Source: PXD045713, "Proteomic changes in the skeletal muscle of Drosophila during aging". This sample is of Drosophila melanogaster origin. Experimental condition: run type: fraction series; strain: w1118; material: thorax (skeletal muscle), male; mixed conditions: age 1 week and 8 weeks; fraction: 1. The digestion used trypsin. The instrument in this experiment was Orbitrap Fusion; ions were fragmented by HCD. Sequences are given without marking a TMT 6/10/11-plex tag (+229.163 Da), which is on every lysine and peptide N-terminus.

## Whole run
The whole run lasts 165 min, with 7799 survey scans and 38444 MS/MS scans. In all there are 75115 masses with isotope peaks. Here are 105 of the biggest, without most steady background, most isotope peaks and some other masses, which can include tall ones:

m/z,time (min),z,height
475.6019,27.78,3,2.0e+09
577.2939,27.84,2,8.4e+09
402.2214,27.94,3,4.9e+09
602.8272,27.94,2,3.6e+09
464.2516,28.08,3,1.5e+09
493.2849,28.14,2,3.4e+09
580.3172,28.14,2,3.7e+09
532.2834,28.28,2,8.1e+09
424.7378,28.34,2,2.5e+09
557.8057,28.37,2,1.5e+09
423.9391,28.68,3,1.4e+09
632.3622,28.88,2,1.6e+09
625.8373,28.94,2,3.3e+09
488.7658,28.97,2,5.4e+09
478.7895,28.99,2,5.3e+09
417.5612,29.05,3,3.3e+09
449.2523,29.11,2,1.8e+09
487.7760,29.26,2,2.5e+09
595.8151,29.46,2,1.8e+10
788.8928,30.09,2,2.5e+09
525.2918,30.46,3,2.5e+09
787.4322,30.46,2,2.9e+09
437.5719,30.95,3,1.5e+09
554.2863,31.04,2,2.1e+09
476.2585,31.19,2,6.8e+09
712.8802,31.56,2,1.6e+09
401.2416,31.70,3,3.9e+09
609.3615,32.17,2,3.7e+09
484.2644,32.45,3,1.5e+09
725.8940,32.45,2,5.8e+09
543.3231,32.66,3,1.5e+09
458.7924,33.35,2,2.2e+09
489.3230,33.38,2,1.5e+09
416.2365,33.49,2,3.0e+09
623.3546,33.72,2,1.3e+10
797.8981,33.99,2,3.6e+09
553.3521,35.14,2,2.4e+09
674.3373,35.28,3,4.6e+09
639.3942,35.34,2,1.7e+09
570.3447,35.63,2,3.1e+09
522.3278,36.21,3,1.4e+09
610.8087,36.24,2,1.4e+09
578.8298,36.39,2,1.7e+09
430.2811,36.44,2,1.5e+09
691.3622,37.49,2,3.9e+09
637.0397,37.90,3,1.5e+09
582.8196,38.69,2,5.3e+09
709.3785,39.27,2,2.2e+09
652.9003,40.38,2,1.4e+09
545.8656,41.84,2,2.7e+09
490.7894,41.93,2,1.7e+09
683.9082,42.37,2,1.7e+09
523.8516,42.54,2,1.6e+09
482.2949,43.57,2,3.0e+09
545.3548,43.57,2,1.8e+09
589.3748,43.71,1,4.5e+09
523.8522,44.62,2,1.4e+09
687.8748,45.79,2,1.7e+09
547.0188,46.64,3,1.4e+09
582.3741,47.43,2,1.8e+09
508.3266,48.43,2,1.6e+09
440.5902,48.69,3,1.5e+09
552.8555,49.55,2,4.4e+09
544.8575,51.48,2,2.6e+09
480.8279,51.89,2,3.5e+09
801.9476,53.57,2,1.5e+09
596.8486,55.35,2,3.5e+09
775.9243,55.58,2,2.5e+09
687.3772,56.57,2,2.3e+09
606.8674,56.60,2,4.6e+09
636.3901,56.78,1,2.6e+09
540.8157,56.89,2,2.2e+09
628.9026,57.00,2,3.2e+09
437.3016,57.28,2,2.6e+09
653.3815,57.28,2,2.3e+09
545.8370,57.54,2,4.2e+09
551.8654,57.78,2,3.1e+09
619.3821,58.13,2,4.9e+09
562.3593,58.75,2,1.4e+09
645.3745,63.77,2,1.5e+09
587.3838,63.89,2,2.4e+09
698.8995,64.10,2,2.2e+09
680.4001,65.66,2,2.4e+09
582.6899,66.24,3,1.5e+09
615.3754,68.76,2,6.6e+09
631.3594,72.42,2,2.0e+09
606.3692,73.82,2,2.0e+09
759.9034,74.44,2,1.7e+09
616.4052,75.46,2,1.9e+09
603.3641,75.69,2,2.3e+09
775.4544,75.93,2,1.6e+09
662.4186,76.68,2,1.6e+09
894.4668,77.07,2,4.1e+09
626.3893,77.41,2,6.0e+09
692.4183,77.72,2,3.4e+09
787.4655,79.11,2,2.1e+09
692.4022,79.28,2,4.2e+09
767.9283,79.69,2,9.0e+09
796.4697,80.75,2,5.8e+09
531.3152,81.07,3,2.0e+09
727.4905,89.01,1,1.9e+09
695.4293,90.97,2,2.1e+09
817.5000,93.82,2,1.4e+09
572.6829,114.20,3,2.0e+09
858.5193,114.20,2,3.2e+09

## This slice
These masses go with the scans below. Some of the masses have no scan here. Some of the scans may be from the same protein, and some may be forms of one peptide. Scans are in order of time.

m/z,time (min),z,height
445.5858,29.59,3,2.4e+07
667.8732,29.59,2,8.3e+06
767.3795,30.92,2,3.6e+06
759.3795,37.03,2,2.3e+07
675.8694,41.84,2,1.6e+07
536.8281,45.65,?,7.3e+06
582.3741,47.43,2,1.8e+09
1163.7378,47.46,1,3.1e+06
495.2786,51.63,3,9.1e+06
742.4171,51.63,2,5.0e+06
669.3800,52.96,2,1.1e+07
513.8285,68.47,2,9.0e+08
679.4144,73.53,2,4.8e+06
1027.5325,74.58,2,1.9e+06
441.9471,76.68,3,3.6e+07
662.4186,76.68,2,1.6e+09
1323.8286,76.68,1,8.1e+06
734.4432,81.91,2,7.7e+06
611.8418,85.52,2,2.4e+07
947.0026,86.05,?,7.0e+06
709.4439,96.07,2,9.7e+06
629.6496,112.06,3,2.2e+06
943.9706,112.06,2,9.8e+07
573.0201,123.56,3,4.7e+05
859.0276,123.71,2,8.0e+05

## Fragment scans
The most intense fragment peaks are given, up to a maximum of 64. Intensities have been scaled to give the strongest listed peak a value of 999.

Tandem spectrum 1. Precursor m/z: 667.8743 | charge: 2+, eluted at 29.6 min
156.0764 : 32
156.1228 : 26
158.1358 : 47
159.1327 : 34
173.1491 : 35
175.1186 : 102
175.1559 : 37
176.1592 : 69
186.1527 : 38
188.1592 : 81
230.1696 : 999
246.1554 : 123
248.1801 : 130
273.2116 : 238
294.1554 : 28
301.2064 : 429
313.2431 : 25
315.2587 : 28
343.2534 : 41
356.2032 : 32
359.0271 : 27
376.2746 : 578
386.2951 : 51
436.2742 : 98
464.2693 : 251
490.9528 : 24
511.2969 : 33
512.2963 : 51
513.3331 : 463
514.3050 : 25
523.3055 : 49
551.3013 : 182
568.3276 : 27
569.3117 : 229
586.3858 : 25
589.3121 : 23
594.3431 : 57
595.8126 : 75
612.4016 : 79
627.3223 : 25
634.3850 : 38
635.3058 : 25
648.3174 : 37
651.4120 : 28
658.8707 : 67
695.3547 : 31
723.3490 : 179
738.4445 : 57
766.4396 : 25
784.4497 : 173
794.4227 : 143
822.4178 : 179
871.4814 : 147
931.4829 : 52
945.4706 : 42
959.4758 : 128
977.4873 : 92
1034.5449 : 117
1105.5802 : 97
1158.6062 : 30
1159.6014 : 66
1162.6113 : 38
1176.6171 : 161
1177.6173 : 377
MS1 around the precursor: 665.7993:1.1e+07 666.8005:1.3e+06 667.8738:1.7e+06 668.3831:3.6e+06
Assignments:
* 230.1696 = intact tag
* 376.2746 = y1
* 513.3331 = y2
* 301.2064 = b1
* 464.2693 = b2
* 273.2116 = a1
* 551.3013 = b3
* 822.4178 = b6
* 723.3490 = b5
* 784.4497 = y5
* 871.4814 = y6
* 794.4227 = a6
* 959.4758 = b7
* 1034.5449 = y7
* 436.2742 = a2
* 612.4016 = y3
* 658.8707 = parent-H2O^2
* 931.4829 = a7
* 523.3055 = a3
* 648.3174 = b4-H2O
* 695.3547 = a5
* 651.4120 = y4-H2O
* 294.1554 = internal-GVH
* 766.4396 = y5-H2O
Top hit: AYSDGVHK
Confidence: secure
Alternatives: -

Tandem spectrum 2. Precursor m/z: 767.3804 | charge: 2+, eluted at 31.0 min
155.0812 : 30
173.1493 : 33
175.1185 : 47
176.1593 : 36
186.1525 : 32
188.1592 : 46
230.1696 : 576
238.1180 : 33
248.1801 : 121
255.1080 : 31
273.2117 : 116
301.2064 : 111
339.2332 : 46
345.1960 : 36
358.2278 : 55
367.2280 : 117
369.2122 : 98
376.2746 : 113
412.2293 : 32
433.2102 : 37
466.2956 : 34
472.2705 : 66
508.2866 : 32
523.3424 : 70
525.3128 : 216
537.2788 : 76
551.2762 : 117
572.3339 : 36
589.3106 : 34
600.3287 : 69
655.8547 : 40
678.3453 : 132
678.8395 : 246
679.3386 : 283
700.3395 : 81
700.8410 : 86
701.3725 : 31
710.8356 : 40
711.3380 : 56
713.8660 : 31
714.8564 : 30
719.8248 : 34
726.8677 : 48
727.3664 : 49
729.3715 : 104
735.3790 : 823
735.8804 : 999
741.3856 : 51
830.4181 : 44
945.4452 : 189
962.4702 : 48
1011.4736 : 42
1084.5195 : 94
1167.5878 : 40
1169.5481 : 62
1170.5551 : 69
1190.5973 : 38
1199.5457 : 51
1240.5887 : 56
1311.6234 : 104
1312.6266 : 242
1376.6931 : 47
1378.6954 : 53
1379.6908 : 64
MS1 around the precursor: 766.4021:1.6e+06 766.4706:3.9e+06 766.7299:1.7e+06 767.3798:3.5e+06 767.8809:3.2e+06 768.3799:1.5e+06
Assignments:
* 735.8804 = parent-CH4SO^2 M+1
* 735.3790 = parent-CH4SO^2
* 230.1696 = intact tag
* 525.3128 = y5-CH4SO
* 945.4452 = b7
* 551.2762 = b8^2
* 273.2117 = a1
* 301.2064 = b1
* 729.3715 = b5
* 369.2122 = y4-CH4SO
* 1084.5195 = b8-NH3
* 1170.5551 = y11-CH4SO M+1
* 600.3287 = b4
* 472.2705 = b3
* 1169.5481 = y11-CH4SO
* 358.2278 = b2
* 741.3856 = y7-CH4SO
* 830.4181 = b6
* 433.2102 = y4
* 572.3339 = a4
* 589.3106 = y5
* 701.3725 = a5
Top hit: AGNQETDRPGM[Oxidation]L
Confidence: secure
Alternatives: -

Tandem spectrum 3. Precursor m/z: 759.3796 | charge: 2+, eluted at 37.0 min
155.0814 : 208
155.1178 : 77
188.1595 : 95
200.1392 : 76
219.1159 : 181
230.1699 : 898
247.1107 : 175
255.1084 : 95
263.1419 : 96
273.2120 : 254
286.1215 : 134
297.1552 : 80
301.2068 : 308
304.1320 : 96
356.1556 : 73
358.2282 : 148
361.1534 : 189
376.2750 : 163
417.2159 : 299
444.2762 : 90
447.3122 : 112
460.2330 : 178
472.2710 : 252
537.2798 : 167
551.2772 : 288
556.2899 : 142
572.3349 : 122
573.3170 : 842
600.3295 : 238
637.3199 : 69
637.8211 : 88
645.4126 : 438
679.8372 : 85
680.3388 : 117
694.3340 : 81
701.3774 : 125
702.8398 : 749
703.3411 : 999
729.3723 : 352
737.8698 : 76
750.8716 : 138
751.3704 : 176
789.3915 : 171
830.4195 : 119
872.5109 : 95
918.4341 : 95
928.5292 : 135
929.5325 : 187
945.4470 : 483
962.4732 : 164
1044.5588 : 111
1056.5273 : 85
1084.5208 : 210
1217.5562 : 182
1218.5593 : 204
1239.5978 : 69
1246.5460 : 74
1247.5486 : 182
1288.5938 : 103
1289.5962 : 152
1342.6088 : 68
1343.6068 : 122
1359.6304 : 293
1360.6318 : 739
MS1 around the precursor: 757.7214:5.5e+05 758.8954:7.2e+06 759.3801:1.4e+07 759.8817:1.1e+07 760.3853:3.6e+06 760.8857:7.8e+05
Compared with scan 2, this peptide measures about 16.00 Da lighter. Recurring here: that scan's b1, b2, b3, b4, b5, b6, b7 and b8^2. Moved by the same mass: scan 2's y4 to 417.2159, y5 to 573.3170.
Assignments:
* 230.1699 = intact tag
* 573.3170 = y5
* 945.4470 = b7
* 729.3723 = b5
* 301.2068 = b1
* 417.2159 = y4
* 551.2772 = b8^2
* 273.2120 = a1
* 472.2710 = b3
* 600.3295 = b4
* 1084.5208 = b8-NH3
* 1218.5593 = y11 M+1
* 1217.5562 = y11
* 751.3704 = parent-NH3^2 M+1
* 789.3915 = y7
* 358.2282 = b2
* 556.2899 = y5-NH3
* 750.8716 = parent-NH3^2
* 286.1215 = internal-PGM
* 701.3774 = a5
* 572.3349 = a4
* 830.4195 = b6
* 263.1419 = y2
* 918.4341 = y8
* 444.2762 = a3
Top hit: AGNQETDRPGML
Confidence: secure
Alternatives: -

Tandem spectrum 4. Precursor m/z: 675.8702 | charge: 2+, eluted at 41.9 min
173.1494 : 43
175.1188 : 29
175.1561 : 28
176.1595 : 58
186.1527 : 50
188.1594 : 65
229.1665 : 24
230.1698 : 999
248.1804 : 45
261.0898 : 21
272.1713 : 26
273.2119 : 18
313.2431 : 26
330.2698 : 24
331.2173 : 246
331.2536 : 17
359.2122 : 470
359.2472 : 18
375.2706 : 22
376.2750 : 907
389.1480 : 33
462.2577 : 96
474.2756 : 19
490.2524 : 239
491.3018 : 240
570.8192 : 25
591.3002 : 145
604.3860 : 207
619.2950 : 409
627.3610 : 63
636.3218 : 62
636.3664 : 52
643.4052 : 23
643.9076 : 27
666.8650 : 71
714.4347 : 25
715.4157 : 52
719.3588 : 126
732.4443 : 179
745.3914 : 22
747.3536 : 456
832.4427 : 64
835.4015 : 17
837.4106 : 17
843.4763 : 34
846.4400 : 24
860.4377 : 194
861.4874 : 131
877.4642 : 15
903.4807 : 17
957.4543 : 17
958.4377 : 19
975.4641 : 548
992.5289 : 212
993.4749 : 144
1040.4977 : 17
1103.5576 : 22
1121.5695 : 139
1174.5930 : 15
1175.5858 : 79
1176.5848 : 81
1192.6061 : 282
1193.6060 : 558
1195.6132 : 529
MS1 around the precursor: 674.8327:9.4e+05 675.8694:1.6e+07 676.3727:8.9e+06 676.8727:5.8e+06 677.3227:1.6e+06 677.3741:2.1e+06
Assignments:
* 230.1698 = intact tag
* 376.2750 = y1
* 975.4641 = b6
* 359.2122 = b1
* 747.3536 = b4
* 619.2950 = b3
* 331.2173 = a1
* 491.3018 = y2
* 490.2524 = b2
* 992.5289 = y6
* 604.3860 = y3
* 860.4377 = b5
* 732.4443 = y4
* 591.3002 = a3
* 861.4874 = y5
* 719.3588 = a4
* 462.2577 = a2
* 666.8650 = parent-H2O^2
* 832.4427 = a5
* 715.4157 = y4-NH3
* 843.4763 = y5-H2O
* 389.1480 = internal-MEQ
* 714.4347 = y4-H2O
* 261.0898 = internal-ME
* 474.2756 = y2-NH3
* 958.4377 = b6-NH3
* 359.2472 = y1-NH3
* 957.4543 = b6-H2O
Top hit: EMEQLDK
Confidence: secure
Alternatives: -

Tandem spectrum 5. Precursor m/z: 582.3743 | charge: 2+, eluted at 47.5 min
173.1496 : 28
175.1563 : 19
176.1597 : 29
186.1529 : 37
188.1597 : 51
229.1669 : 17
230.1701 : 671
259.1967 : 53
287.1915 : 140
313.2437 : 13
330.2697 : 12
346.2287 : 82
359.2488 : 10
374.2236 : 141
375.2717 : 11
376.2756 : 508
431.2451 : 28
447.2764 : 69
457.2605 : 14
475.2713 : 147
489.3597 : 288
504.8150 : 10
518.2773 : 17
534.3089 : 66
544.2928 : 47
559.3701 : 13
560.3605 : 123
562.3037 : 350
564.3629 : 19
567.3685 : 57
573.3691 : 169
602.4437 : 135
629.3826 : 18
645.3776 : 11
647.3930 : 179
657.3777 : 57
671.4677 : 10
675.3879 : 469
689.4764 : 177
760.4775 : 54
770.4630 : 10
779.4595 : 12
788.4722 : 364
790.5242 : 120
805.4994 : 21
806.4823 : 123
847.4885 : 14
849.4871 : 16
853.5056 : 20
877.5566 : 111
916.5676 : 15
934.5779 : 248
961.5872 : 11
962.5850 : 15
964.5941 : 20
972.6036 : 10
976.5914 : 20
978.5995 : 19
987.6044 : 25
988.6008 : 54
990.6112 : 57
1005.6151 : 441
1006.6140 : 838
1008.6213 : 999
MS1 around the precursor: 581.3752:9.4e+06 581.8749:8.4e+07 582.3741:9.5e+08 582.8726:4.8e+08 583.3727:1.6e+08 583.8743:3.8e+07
Assignments:
* 230.1701 = intact tag
* 376.2756 = y1
* 675.3879 = b5
* 788.4722 = b6
* 562.3037 = b4
* 489.3597 = y2
* 647.3930 = a5
* 689.4764 = y4
* 573.3691 = parent-H2O^2
* 475.2713 = b3
* 374.2236 = b2
* 287.1915 = b1
* 602.4437 = y3
* 790.5242 = y5
* 877.5566 = y6
* 346.2287 = a2
* 447.2764 = a3
* 534.3089 = a4
* 657.3777 = b5-H2O
* 760.4775 = a6
* 259.1967 = a1
* 544.2928 = b4-H2O
* 457.2605 = b3-H2O
* 770.4630 = b6-H2O
* 671.4677 = y4-H2O
* 359.2488 = y1-NH3
Top hit: GSTSLLK
Confidence: secure
Alternatives: -

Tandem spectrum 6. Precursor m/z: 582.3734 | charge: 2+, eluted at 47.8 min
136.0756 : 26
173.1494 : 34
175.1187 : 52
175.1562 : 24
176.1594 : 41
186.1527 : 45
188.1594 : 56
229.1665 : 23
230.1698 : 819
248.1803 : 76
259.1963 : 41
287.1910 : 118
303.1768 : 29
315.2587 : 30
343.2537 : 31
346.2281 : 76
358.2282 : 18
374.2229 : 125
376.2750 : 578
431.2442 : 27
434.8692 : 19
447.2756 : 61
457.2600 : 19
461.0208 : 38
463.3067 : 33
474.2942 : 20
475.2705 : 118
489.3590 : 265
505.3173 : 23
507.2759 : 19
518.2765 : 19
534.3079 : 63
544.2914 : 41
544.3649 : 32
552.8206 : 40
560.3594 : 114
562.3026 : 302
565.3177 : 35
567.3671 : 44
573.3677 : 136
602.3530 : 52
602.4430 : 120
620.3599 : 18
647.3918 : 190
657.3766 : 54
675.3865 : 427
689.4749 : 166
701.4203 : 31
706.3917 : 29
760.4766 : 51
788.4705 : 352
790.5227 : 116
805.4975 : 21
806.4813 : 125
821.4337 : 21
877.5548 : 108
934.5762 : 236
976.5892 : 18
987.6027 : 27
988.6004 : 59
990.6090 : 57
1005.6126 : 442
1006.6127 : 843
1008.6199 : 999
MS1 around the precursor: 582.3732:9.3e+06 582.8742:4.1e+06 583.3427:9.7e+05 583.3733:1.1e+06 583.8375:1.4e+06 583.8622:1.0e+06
The same precursor as scan 5 and at about the same time. The peaks in common include scan 5's b5, b6, y1, y2, y3, y4, y5 and y6.
Assignments:
* 230.1698 = intact tag
* 376.2750 = y1
* 675.3865 = b5
* 788.4705 = b6
* 562.3026 = b4
* 489.3590 = y2
* 647.3918 = a5
* 689.4749 = y4
* 573.3677 = parent-H2O^2
* 374.2229 = b2
* 602.4430 = y3
* 475.2705 = b3
* 287.1910 = b1
* 790.5227 = y5
* 877.5548 = y6
* 346.2281 = a2
* 534.3079 = a4
* 447.2756 = a3
* 657.3766 = b5-H2O
* 760.4766 = a6
* 259.1963 = a1
* 544.2914 = b4-H2O
* 457.2600 = b3-H2O
Top hit: GSTSLLK
Confidence: secure
Alternatives: -

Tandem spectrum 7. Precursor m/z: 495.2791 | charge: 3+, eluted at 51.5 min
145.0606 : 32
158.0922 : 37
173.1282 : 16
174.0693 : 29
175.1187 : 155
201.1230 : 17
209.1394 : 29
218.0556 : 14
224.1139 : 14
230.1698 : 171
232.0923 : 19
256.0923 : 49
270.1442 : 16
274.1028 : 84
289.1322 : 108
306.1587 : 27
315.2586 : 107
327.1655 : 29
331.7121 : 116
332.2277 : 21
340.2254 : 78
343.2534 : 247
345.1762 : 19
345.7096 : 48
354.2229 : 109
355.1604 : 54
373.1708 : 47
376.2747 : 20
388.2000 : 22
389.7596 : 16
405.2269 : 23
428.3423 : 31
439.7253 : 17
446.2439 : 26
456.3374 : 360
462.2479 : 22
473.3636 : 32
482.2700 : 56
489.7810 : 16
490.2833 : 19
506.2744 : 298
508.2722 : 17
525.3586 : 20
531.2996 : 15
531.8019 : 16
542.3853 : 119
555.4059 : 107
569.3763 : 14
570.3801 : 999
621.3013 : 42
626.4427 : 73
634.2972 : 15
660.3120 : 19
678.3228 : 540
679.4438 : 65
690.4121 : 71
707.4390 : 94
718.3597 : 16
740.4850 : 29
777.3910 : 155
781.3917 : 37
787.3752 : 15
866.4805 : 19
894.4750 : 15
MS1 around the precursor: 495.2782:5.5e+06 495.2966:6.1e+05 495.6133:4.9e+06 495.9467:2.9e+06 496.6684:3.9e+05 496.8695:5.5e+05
Assignments:
* 570.3801 = b3
* 678.3228 = y6
* 456.3374 = b2
* 506.2744 = y4
* 343.2534 = b1
* 230.1698 = intact tag
* 175.1187 = y1
* 777.3910 = y7
* 542.3853 = a3
* 354.2229 = b4^2
* 289.1322 = y2-NH3
* 315.2586 = a1
* 707.4390 = b4
* 274.1028 = internal-GDT
* 690.4121 = b4-NH3
* 679.4438 = a4
* 256.0923 = internal-GDT-H2O
* 345.7096 = b4-NH3^2
* 373.1708 = internal-VGDT
* 621.3013 = y5
* 158.0922 = y1-NH3
* 428.3423 = a2
* 306.1587 = y2
* 405.2269 = y3
* 388.2000 = y3-NH3
* 490.2833 = b7^2 M+1
* 660.3120 = y6-H2O
* 201.1230 = internal-TV
* 489.7810 = b7^2
* 531.8019 = b8-H2O^2 M+1
* 173.1282 = internal-TV-CO
* 531.2996 = b8-H2O^2
Top hit: ILNHVGDTVMR
Confidence: secure
Alternatives: -

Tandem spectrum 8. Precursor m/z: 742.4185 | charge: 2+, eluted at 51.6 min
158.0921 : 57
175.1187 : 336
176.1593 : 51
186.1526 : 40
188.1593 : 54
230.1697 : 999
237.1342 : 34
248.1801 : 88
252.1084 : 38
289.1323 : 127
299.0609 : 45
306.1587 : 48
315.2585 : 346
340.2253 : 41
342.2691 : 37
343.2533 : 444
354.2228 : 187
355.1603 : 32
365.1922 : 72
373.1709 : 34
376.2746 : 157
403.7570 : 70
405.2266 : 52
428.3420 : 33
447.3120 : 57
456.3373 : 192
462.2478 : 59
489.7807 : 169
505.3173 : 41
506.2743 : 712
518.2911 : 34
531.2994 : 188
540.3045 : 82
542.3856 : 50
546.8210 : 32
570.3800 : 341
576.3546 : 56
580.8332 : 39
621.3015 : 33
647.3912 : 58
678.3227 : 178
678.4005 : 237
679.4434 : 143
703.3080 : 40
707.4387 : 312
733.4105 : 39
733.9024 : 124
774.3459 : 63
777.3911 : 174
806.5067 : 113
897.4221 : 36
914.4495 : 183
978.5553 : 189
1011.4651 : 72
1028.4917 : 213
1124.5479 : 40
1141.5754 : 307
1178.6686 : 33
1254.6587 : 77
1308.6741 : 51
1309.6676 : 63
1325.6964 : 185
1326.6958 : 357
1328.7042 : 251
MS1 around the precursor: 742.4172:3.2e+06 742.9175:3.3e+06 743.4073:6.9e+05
Same neutral mass as scan 7, at another charge and at about the same time. Shared peaks include scan 7's b7^2, y1, y2, y3, y4, y5, y6 and y7.
Assignments:
* 230.1697 = intact tag
* 506.2743 = y4
* 343.2533 = b1
* 315.2585 = a1
* 570.3800 = b3
* 175.1187 = y1
* 707.4387 = b4
* 1141.5754 = y10
* 1028.4917 = y9
* 456.3373 = b2
* 978.5553 = b7
* 531.2994 = b8-H2O^2
* 914.4495 = y8
* 678.3227 = y6
* 777.3911 = y7
* 489.7807 = b7^2
* 679.4434 = a4
* 289.1323 = y2-NH3
* 733.9024 = parent-NH3^2
* 806.5067 = b5
* 540.3045 = b8^2
* 365.1922 = internal-LNH
* 1011.4651 = y9-NH3
* 403.7570 = b5^2
* 158.0921 = y1-NH3
* 405.2266 = y3
* 542.3856 = a3
* 306.1587 = y2
* 1124.5479 = y10-NH3
* 733.4105 = parent-H2O^2
* 580.8332 = b9-H2O^2
* 252.1084 = internal-NH
* 897.4221 = y8-NH3
* 373.1709 = internal-VGDT
* 237.1342 = internal-HV
* 1178.6686 = b9
* 428.3420 = a2
* 621.3015 = y5
Top hit: ILNHVGDTVMR
Confidence: secure
Alternatives: -

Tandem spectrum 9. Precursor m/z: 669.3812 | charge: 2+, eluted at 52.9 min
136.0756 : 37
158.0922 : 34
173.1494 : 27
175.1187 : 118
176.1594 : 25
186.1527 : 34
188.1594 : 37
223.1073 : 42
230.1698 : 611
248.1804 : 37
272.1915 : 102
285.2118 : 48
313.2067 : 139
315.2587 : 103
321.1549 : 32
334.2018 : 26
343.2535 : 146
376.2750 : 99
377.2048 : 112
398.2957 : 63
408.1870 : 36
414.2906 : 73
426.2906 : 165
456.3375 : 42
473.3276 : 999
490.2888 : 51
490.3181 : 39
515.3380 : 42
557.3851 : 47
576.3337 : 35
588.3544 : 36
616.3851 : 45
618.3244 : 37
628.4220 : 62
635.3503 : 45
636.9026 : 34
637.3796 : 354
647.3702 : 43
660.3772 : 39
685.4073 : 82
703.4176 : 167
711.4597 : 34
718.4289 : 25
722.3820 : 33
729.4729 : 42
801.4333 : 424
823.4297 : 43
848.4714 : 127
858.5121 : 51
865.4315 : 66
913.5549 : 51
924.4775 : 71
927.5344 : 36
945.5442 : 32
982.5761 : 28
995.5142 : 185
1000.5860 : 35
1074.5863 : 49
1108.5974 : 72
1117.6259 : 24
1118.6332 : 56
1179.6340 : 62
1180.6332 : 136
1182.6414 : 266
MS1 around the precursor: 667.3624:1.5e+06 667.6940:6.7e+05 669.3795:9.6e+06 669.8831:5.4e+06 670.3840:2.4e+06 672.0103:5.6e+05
Assignments:
* 230.1698 = intact tag
* 995.5142 = y9
* 703.4176 = b5
* 343.2535 = b1
* 175.1187 = y1
* 315.2587 = a1
* 685.4073 = b5-H2O
* 414.2906 = b2
* 924.4775 = y8
* 913.5549 = b7
* 635.3503 = y5
* 616.3851 = b4
* 823.4297 = y7
* 515.3380 = b3
* 660.3772 = parent-H2O^2
* 618.3244 = y5-NH3
* 136.0756 = imm. Y
* 408.1870 = y3-NH3
* 1000.5860 = b8
* 158.0922 = y1-NH3
* 722.3820 = y6
* 321.1549 = y2-NH3
* 982.5761 = b8-H2O
Top hit: LATTSPISYR
Confidence: secure
Alternatives: -

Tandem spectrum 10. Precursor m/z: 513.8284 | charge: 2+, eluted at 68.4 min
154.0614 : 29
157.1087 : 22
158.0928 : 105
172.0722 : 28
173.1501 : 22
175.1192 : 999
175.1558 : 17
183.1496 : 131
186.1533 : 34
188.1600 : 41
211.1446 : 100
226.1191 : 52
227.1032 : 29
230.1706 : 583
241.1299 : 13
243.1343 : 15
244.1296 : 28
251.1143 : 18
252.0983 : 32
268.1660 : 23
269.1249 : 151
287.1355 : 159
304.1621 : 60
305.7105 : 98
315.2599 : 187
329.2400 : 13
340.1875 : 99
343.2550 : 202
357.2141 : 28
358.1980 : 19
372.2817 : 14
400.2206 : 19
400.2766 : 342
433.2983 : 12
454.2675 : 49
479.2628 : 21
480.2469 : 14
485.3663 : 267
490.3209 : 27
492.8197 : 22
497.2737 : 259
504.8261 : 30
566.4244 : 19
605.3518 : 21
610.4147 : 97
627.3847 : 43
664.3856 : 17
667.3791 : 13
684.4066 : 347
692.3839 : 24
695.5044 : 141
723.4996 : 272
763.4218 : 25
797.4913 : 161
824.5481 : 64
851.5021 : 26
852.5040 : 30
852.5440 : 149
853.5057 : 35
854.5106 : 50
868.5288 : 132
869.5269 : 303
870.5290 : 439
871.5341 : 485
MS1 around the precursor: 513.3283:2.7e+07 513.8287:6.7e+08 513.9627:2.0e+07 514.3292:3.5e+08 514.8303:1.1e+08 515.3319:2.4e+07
Assignments:
* 175.1192 = y1
* 230.1706 = intact tag
* 684.4066 = y6
* 400.2766 = b2
* 723.4996 = b5
* 485.3663 = a3
* 497.2737 = y4-NH3
* 343.2550 = b1
* 315.2599 = a1
* 287.1355 = y2-NH3
* 852.5440 = b6
* 695.5044 = a5
* 183.1496 = internal-LP-CO
* 158.0928 = y1-NH3
* 211.1446 = internal-LP
* 340.1875 = internal-PIE
* 610.4147 = b4
* 824.5481 = a6
* 304.1621 = y2
* 627.3847 = y5
* 504.8261 = parent-H2O^2
* 268.1660 = internal-GLP
* 157.1087 = y1-H2O
* 400.2206 = y3-NH3
* 243.1343 = internal-IE
* 372.2817 = a2
* 667.3791 = y6-NH3
Top hit: LGLPIER
Confidence: uncertain
Alternatives: -
Likely also present: FIDSAISSGGK (3+, m/z 513.96): y2 433.2983, b2 490.3209, b3 605.3518, y5 664.3856, b4 692.3839, b5 763.4218

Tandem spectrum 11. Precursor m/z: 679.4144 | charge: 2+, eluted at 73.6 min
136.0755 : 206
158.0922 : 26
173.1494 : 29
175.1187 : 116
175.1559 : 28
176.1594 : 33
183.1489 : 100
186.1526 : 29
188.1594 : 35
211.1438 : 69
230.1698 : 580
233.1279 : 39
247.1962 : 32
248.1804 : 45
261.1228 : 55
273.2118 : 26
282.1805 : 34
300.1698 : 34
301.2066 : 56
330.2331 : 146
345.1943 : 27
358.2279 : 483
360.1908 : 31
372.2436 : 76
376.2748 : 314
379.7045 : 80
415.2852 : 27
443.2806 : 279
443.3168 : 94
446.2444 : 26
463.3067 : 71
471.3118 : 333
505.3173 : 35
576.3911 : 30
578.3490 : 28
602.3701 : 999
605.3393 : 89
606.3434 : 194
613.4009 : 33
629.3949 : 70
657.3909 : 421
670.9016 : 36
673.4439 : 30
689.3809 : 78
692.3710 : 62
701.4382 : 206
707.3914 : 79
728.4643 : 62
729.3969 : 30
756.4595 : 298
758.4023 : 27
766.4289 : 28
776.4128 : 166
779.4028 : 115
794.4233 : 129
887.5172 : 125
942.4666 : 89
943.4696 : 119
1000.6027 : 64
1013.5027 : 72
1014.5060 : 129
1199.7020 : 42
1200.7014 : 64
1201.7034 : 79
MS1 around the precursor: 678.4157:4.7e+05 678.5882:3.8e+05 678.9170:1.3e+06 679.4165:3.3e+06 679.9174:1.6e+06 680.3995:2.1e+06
Assignments:
* 602.3701 = y3
* 230.1698 = intact tag
* 358.2279 = b1
* 657.3909 = b3
* 471.3118 = b2
* 376.2748 = y1
* 756.4595 = b4
* 701.4382 = y4
* 330.2331 = a1
* 887.5172 = y5
* 443.3168 = a2
* 629.3949 = a3
* 1000.6027 = y6
* 728.4643 = a4
* 670.9016 = parent-NH3^2
* 505.3173 = y2
* 300.1698 = internal-IW
Top hit: QIWVPEK
Confidence: secure
Alternatives: -

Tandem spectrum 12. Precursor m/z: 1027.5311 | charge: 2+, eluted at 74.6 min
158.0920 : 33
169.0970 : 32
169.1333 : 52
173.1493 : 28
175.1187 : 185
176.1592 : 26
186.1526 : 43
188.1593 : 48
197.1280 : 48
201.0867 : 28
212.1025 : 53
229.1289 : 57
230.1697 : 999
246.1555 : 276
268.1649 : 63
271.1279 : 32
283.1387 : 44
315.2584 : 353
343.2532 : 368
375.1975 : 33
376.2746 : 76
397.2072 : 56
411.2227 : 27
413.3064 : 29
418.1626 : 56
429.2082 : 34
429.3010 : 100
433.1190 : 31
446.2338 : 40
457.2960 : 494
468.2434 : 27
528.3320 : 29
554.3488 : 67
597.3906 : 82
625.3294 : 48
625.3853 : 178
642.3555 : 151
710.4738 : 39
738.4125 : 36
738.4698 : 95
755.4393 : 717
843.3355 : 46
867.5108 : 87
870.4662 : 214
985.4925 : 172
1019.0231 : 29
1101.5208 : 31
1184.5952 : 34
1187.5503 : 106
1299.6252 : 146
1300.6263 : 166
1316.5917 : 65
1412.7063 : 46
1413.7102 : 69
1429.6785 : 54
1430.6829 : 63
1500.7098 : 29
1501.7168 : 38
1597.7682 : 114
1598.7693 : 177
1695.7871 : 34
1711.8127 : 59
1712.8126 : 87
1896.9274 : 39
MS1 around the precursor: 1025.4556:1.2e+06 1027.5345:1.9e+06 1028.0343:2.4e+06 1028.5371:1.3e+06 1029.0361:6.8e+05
Assignments:
* 230.1697 = intact tag
* 755.4393 = y7
* 457.2960 = b2
* 343.2532 = b1
* 315.2584 = a1
* 246.1555 = y2
* 870.4662 = y8
* 175.1187 = y1
* 625.3853 = b4
* 1598.7693 = y15 M+1
* 985.4925 = y9
* 1300.6263 = b10 M+1
* 642.3555 = y6
* 1299.6252 = b10
* 1597.7682 = y15
* 1187.5503 = y11
* 429.3010 = a2
* 738.4698 = b5
* 1712.8126 = y16 M+1
* 867.5108 = b6
* 597.3906 = a4
* 1413.7102 = b11 M+1
* 554.3488 = b3
* 1316.5917 = y12
* 268.1649 = internal-PVA
* 1430.6829 = y13 M+1
* 1711.8127 = y16
* 229.1289 = y2-NH3
* 397.2072 = internal-PVAE
* 1429.6785 = y13
* 212.1025 = internal-NP
* 169.1333 = internal-PV-CO
* 625.3294 = y6-NH3
* 197.1280 = internal-PV
* 1412.7063 = b11
* 283.1387 = internal-NPA
* 446.2338 = y4
* 710.4738 = a5
* 1501.7168 = y14 M+1
* 738.4125 = y7-NH3
* 429.2082 = y4-NH3
* 1184.5952 = b9
* 158.0920 = y1-NH3
* 375.1975 = y3
* 169.0970 = internal-PA
* 433.1190 = internal-SDDD
* 1500.7098 = y14
* 1019.0231 = parent-NH3^2
* 201.0867 = internal-AE
* 468.2434 = internal-PVAEA
* 411.2227 = internal-PALE
Top hit: INPALESDDDLPVAEAR
Confidence: secure
Alternatives: -

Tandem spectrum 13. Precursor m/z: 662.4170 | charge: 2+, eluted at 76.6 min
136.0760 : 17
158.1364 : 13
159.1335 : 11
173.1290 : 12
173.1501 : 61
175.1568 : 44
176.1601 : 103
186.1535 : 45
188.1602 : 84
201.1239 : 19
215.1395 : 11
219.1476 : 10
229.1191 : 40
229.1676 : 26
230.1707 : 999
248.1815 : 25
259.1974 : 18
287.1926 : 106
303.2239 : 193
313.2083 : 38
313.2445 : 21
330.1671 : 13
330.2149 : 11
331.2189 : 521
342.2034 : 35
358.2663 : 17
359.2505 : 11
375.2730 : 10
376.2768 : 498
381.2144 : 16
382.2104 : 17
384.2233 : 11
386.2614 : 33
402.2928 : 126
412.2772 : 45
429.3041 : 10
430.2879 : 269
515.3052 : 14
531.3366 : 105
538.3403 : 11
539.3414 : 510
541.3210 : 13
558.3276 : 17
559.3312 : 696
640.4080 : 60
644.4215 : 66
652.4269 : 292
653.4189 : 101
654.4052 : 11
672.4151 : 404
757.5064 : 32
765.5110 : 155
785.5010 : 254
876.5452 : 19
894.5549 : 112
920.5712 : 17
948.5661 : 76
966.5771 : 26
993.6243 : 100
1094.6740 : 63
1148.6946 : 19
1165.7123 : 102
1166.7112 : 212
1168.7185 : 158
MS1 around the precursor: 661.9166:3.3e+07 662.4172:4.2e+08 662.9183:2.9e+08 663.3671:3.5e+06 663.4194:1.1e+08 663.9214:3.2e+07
Assignments:
* 230.1707 = intact tag
* 559.3312 = b3
* 331.2189 = b1
* 539.3414 = y2
* 376.2768 = y1
* 672.4151 = b4
* 652.4269 = y3
* 430.2879 = b2
* 785.5010 = b5
* 303.2239 = a1
* 765.5110 = y4
* 402.2928 = a2
* 894.5549 = y5
* 531.3366 = a3
* 653.4189 = parent-H2O^2
* 993.6243 = y6
* 948.5661 = b6
* 644.4215 = a4
* 412.2772 = b2-H2O
* 229.1191 = internal-VE
* 342.2034 = internal-VEL
* 757.5064 = a5
* 201.1239 = internal-VE-CO
* 876.5452 = y5-H2O
* 358.2663 = y1-H2O
* 920.5712 = a6
* 136.0760 = imm. Y
* 541.3210 = b3-H2O
* 654.4052 = b4-H2O
* 359.2505 = y1-NH3
Top hit: TVELLYK
Confidence: secure
Alternatives: -

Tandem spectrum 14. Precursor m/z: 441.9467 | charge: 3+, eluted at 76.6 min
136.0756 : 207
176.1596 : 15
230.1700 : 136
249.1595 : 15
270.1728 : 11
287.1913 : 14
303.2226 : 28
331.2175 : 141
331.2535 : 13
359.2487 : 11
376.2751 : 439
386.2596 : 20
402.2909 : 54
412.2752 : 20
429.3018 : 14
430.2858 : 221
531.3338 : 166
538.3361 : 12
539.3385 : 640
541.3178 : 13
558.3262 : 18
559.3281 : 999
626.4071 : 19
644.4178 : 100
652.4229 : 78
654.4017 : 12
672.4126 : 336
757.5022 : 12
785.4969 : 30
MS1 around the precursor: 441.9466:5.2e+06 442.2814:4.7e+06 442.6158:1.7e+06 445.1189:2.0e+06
The same neutral mass as scan 13, in a different charge state and at about the same time. The peaks in common include that scan's b1, b2, b3, b4, b5, y1, y2 and y3.
Assignments:
* 559.3281 = b3
* 539.3385 = y2
* 376.2751 = y1
* 672.4126 = b4
* 430.2858 = b2
* 136.0756 = imm. Y
* 531.3338 = a3
* 331.2175 = b1
* 230.1700 = intact tag
* 644.4178 = a4
* 652.4229 = y3
* 402.2909 = a2
* 785.4969 = b5
* 303.2226 = a1
* 412.2752 = b2-H2O
* 541.3178 = b3-H2O
* 654.4017 = b4-H2O
* 757.5022 = a5
* 359.2487 = y1-NH3
* 270.1728 = y2^2
Top hit: TVELLYK
Confidence: secure
Alternatives: -

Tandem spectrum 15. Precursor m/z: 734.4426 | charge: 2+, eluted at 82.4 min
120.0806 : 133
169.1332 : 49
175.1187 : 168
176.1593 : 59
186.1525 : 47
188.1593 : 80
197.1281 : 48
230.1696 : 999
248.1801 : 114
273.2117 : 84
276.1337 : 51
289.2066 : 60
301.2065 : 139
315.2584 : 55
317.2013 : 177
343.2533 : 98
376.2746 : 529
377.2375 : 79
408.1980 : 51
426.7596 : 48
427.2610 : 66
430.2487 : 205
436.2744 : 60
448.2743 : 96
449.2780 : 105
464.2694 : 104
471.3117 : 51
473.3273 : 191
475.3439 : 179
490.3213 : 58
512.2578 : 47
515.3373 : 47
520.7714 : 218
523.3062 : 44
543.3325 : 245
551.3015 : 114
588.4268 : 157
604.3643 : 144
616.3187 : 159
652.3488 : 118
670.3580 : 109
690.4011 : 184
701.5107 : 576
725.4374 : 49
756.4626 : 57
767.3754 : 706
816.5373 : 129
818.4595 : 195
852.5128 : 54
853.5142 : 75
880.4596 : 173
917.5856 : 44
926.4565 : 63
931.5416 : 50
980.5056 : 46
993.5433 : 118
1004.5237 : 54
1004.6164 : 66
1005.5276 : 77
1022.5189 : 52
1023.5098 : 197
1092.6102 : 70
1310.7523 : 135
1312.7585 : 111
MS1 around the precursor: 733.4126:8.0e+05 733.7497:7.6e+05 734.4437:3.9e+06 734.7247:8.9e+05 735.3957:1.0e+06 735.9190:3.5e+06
Assignments:
* 230.1696 = intact tag
* 767.3754 = b5
* 701.5107 = y4
* 376.2746 = y1
* 475.3439 = y2
* 317.2013 = b1
* 880.4596 = b6
* 588.4268 = y3
* 120.0806 = imm. F
* 816.5373 = y5
* 993.5433 = b7
* 652.3488 = b4
* 551.3015 = b3
* 464.2694 = b2
* 1092.6102 = b8
* 1004.6164 = y7
* 289.2066 = a1
* 436.2744 = a2
* 725.4374 = parent-H2O^2
* 523.3062 = a3
* 917.5856 = y6
Top hit: SFSTDLLVK
Confidence: secure
Alternatives: -

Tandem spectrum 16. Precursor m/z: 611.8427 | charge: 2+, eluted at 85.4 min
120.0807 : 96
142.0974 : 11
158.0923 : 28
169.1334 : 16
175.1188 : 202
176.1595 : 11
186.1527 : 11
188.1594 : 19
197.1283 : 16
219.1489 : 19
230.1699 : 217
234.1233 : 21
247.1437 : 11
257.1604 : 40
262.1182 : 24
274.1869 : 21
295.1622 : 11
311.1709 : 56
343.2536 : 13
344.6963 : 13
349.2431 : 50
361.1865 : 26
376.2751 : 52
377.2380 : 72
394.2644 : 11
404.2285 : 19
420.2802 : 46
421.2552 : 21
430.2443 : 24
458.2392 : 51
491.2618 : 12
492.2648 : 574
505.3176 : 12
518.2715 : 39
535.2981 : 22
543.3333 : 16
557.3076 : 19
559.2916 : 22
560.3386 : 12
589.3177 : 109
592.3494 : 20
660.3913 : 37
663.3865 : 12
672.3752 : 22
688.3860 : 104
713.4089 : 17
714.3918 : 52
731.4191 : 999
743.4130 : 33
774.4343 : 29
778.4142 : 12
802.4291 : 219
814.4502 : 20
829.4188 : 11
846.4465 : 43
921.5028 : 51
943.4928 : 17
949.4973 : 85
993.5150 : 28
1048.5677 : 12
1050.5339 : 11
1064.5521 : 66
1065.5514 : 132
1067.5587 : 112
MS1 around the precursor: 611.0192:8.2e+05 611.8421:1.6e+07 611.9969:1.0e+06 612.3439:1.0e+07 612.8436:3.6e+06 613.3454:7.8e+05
Assignments:
* 731.4191 = y6
* 492.2648 = b2
* 802.4291 = b5
* 230.1699 = intact tag
* 175.1188 = y1
* 589.3177 = b3
* 688.3860 = b4
* 120.0807 = imm. F
* 949.4973 = b6
* 377.2380 = b1
* 311.1709 = internal-PVN
* 714.3918 = y6-NH3
* 458.2392 = internal-PVNF
* 921.5028 = a6
* 349.2431 = a1
* 846.4465 = y7
* 257.1604 = y2-NH3
* 518.2715 = y4-NH3
* 660.3913 = a4
* 774.4343 = a5
* 158.0923 = y1-NH3
* 361.1865 = internal-VNF
* 262.1182 = internal-NF
* 535.2981 = y4
* 234.1233 = internal-NF-CO
* 421.2552 = y3
* 274.1869 = y2
* 404.2285 = y3-NH3
* 219.1489 = internal-FV-CO
* 557.3076 = internal-PVNFV
* 169.1334 = internal-PV-CO
* 197.1283 = internal-PV
* 1048.5677 = b7
* 829.4188 = y7-NH3
* 247.1437 = internal-FV
Top hit: FDPVNFVR
Confidence: secure
Alternatives: -

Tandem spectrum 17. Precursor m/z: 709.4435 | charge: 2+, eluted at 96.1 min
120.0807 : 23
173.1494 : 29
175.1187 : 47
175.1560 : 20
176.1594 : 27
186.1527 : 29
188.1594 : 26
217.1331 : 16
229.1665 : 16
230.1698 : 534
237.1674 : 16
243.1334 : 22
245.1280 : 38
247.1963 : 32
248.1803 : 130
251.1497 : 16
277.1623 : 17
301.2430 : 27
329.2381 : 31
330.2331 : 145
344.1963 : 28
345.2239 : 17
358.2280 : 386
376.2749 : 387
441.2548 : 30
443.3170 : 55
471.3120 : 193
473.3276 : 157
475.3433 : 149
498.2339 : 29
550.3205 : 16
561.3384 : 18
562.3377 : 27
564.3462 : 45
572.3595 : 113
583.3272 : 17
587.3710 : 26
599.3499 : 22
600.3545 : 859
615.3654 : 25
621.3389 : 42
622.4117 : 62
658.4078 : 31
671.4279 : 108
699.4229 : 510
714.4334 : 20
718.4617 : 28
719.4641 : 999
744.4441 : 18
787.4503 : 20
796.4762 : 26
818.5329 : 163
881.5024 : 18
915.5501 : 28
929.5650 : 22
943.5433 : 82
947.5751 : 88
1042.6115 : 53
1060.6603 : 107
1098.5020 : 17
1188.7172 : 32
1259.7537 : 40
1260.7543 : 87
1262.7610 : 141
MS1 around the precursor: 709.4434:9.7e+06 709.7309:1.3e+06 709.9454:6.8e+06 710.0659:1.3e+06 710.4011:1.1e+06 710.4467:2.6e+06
Assignments:
* 719.4641 = y4
* 600.3545 = b3
* 230.1698 = intact tag
* 699.4229 = b4
* 376.2749 = y1
* 358.2280 = b1
* 471.3120 = b2
* 818.5329 = y5
* 475.3433 = y2
* 330.2331 = a1
* 572.3595 = a3
* 671.4279 = a4
* 1060.6603 = y7
* 947.5751 = y6
* 943.5433 = b6
* 622.4117 = y3
* 443.3170 = a2
* 1042.6115 = b7
* 245.1280 = internal-PF
* 344.1963 = internal-VPF
* 915.5501 = a6
* 796.4762 = b5
* 120.0807 = imm. F
* 929.5650 = y6-H2O
* 243.1334 = internal-LE
* 583.3272 = b3-NH3
* 217.1331 = internal-PF-CO
Top hit: QLEVPFVK
Confidence: secure
Alternatives: -

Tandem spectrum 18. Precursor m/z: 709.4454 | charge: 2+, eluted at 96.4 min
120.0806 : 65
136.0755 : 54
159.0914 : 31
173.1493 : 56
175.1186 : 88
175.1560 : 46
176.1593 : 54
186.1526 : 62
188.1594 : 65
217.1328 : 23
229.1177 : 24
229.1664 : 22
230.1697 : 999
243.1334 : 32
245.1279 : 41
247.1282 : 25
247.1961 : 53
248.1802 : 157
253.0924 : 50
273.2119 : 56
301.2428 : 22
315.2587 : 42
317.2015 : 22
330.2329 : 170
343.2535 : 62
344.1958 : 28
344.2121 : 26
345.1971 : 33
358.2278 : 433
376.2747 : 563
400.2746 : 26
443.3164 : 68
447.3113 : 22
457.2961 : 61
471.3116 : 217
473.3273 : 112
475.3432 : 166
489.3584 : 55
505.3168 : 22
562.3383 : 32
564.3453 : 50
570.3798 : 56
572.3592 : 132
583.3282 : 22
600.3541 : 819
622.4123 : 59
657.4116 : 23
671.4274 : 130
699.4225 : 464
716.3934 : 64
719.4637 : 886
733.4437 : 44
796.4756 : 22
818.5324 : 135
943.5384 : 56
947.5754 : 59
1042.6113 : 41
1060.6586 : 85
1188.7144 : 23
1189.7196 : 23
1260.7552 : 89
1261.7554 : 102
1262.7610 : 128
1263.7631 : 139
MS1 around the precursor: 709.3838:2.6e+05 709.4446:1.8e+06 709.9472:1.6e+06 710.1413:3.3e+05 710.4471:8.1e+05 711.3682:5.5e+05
The same precursor as scan 17 and at about the same time. The peaks in common include that scan's b7, y1, y2, y3, y4, y5, y6 and y7.
Assignments:
* 230.1697 = intact tag
* 719.4637 = y4
* 600.3541 = b3
* 376.2747 = y1
* 699.4225 = b4
* 358.2278 = b1
* 471.3116 = b2
* 330.2329 = a1
* 475.3432 = y2
* 818.5324 = y5
* 572.3592 = a3
* 671.4274 = a4
* 1060.6586 = y7
* 443.3164 = a2
* 120.0806 = imm. F
* 947.5754 = y6
* 622.4123 = y3
* 943.5384 = b6
* 245.1279 = internal-PF
* 1042.6113 = b7
* 243.1334 = internal-LE
* 344.1958 = internal-VPF
* 229.1177 = internal-EV
* 217.1328 = internal-PF-CO
* 796.4756 = b5
* 583.3282 = b3-NH3
Top hit: QLEVPFVK
Confidence: secure
Alternatives: -

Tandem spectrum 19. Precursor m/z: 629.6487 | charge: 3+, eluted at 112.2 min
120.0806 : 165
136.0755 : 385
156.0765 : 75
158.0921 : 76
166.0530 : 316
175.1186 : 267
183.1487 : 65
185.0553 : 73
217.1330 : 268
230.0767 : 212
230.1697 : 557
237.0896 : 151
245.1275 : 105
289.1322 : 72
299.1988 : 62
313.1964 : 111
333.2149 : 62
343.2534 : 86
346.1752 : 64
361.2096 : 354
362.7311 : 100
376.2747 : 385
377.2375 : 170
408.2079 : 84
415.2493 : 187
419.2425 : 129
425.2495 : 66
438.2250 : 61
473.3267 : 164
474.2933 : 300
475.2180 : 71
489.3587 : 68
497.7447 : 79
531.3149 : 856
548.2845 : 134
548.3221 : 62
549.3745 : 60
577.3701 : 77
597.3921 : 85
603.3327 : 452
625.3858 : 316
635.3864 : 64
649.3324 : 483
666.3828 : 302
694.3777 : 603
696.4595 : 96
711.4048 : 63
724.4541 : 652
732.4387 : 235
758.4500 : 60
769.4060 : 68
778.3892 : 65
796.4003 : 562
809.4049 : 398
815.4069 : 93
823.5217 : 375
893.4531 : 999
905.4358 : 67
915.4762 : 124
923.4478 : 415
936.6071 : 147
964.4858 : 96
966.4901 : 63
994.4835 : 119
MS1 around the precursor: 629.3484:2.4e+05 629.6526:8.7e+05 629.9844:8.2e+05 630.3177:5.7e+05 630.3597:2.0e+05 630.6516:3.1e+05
Assignments:
* 893.4531 = y7
* 531.3149 = b3
* 694.3777 = b4
* 796.4003 = y6
* 230.1697 = intact tag
* 649.3324 = y5
* 923.4478 = b6
* 809.4049 = b5
* 136.0755 = imm. Y
* 361.2096 = b1
* 666.3828 = a4
* 474.2933 = b2
* 217.1330 = internal-PF-CO
* 175.1186 = y1
* 230.0767 = internal-DN
* 120.0806 = imm. F
* 548.2845 = y4
* 419.2425 = y3
* 994.4835 = b7
* 245.1275 = internal-PF
* 964.4858 = y8
* 158.0921 = y1-NH3
* 289.1322 = y2-NH3
* 475.2180 = internal-PFTE
* 905.4358 = b6-H2O
* 778.3892 = y6-H2O
* 346.1752 = internal-PFT
* 966.4901 = a7
* 333.2149 = a1
* 438.2250 = y7-H2O^2
Top hit: MLGYDNAPFTELMR
Confidence: secure
Alternatives: -

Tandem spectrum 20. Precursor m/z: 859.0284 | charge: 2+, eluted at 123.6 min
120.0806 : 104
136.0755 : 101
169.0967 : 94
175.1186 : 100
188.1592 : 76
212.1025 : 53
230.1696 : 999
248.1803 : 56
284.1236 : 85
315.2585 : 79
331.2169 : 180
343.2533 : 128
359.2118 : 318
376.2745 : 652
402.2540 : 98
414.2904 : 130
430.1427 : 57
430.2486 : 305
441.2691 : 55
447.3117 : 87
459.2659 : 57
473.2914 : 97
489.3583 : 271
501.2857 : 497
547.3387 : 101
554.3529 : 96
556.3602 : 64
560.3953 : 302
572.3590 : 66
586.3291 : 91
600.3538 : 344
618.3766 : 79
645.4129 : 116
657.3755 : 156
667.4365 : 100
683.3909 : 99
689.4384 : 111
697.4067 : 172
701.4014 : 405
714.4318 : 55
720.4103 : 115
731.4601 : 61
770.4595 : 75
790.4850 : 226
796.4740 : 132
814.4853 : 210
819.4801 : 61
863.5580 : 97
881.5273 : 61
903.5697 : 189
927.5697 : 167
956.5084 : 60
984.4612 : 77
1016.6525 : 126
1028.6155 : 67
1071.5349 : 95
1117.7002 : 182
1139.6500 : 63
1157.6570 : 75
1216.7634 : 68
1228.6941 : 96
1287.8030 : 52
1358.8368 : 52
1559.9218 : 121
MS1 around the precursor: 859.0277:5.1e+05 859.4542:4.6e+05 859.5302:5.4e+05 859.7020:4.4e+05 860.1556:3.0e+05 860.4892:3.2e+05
Assignments:
* 230.1696 = intact tag
* 376.2745 = y1
* 501.2857 = b3
* 701.4014 = b5
* 600.3538 = b4
* 359.2118 = b1
* 430.2486 = b2
* 560.3953 = y3
* 489.3583 = y2
* 790.4850 = y5
* 814.4853 = b6
* 903.5697 = y6
* 1117.7002 = y8
* 331.2169 = a1
* 927.5697 = b7
* 796.4740 = b6-H2O
* 1016.6525 = y7
* 689.4384 = y4
* 683.3909 = b5-H2O
* 402.2540 = a2
* 473.2914 = a3
* 1228.6941 = b10
* 1157.6570 = b9
* 1216.7634 = y9
* 1028.6155 = b8
* 572.3590 = a4
* 1139.6500 = b9-H2O
* 1287.8030 = y10
* 1358.8368 = y11
Top hit: EAAVTILTEALK
Confidence: secure
Alternatives: -

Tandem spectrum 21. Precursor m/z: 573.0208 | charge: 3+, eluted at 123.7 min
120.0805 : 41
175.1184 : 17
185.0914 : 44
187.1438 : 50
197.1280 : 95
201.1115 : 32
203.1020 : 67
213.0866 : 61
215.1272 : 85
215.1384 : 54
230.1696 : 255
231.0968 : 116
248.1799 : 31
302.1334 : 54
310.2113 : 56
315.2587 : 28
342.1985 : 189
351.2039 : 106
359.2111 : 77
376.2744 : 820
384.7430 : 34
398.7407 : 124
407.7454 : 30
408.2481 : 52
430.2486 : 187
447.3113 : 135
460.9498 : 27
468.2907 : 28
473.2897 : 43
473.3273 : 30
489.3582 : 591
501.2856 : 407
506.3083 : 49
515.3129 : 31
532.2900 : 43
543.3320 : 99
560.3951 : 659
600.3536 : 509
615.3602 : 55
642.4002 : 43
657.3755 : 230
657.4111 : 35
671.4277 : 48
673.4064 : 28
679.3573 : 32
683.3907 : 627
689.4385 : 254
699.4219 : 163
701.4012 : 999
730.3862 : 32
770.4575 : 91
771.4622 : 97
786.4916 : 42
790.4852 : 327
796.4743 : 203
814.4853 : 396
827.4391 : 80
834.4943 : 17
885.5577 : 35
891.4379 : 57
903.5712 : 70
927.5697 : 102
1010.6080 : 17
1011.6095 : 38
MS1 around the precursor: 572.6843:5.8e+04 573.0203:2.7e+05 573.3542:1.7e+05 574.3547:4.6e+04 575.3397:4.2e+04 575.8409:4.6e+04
Same neutral mass as scan 20, at another charge and at about the same time. Recurring here: scan 20's b6, b7, y1, y2, y3, y4, y5 and y6.
Assignments:
* 701.4012 = b5
* 376.2744 = y1
* 560.3951 = y3
* 683.3907 = b5-H2O
* 489.3582 = y2
* 600.3536 = b4
* 501.2856 = b3
* 814.4853 = b6
* 790.4852 = y5
* 230.1696 = intact tag
* 689.4385 = y4
* 796.4743 = b6-H2O
* 430.2486 = b2
* 231.0968 = internal-TE
* 927.5697 = b7
* 197.1280 = internal-TI-H2O
* 359.2111 = b1
* 903.5712 = y6
* 203.1020 = internal-TE-CO
* 213.0866 = internal-TE-H2O
* 302.1334 = internal-TEA
* 215.1384 = internal-TI
* 187.1438 = internal-TI-CO
* 671.4277 = y4-H2O
* 473.2897 = a3
* 786.4916 = a6
* 885.5577 = y6-H2O
* 673.4064 = a5
* 1010.6080 = b8-H2O
Top hit: EAAVTILTEALK
Confidence: secure
Alternatives: -

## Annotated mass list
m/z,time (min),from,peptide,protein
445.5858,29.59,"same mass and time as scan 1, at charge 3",AYSDGVHK,Cs1
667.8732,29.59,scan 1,AYSDGVHK,Cs1
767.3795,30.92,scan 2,AGNQETDRPGM[Oxidation]L,scramb1
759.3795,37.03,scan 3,AGNQETDRPGML,scramb1
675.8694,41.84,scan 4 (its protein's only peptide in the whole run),EMEQLDK,psidin (rests on one peptide)
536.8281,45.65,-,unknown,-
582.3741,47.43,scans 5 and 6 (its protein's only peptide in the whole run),GSTSLLK,NdufA3 (rests on one peptide)
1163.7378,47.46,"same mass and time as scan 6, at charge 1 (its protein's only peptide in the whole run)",GSTSLLK,NdufA3 (rests on one peptide)
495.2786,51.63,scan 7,ILNHVGDTVMR,scramb1
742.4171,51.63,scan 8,ILNHVGDTVMR,scramb1
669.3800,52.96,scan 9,LATTSPISYR,ProRS-m
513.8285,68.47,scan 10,LGLPIER (only a guess),"Cs1, if the peptide is right"
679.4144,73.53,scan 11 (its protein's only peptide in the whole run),QIWVPEK,IP17715p (A1ZAJ7) (rests on one peptide)
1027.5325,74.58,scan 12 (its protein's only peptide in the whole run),INPALESDDDLPVAEAR,ChT (rests on one peptide)
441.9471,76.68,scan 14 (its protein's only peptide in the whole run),TVELLYK,Mpcp2 (rests on one peptide)
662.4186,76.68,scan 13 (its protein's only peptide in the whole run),TVELLYK,Mpcp2 (rests on one peptide)
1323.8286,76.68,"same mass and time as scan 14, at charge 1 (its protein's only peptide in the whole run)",TVELLYK,Mpcp2 (rests on one peptide)
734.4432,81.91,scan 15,SFSTDLLVK,Cs1
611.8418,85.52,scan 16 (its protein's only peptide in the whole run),FDPVNFVR,Rpn2 (rests on one peptide)
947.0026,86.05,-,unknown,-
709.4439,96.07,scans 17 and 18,QLEVPFVK,ProRS-m
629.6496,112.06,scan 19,MLGYDNAPFTELMR,Cs1
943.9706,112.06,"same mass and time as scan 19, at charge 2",MLGYDNAPFTELMR,Cs1
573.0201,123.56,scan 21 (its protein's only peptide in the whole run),EAAVTILTEALK,RE67794p (Q9W397) (rests on one peptide)
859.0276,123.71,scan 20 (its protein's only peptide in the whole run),EAAVTILTEALK,RE67794p (Q9W397) (rests on one peptide)

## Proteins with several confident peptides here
- Scans 1, 15 and 19: 3 peptides of Probable citrate synthase, mitochondrial (Cs1, Q9W401). These scans cover residues 185-192, 244-257 and 452-460 of its 464 residues. Scan 10 may belong here too.
- Scans 2, 3, 7 and 8: 2 peptides of Phospholipid scramblase (scramb1, Q9VT88). These scans cover residues 317-327 and 405-416 of its 416 residues.
- Scans 9, 17 and 18: 2 peptides of Probable proline--tRNA ligase, mitochondrial (ProRS-m, Q86P96). These scans cover residues 125-134 and 195-202 of its 458 residues.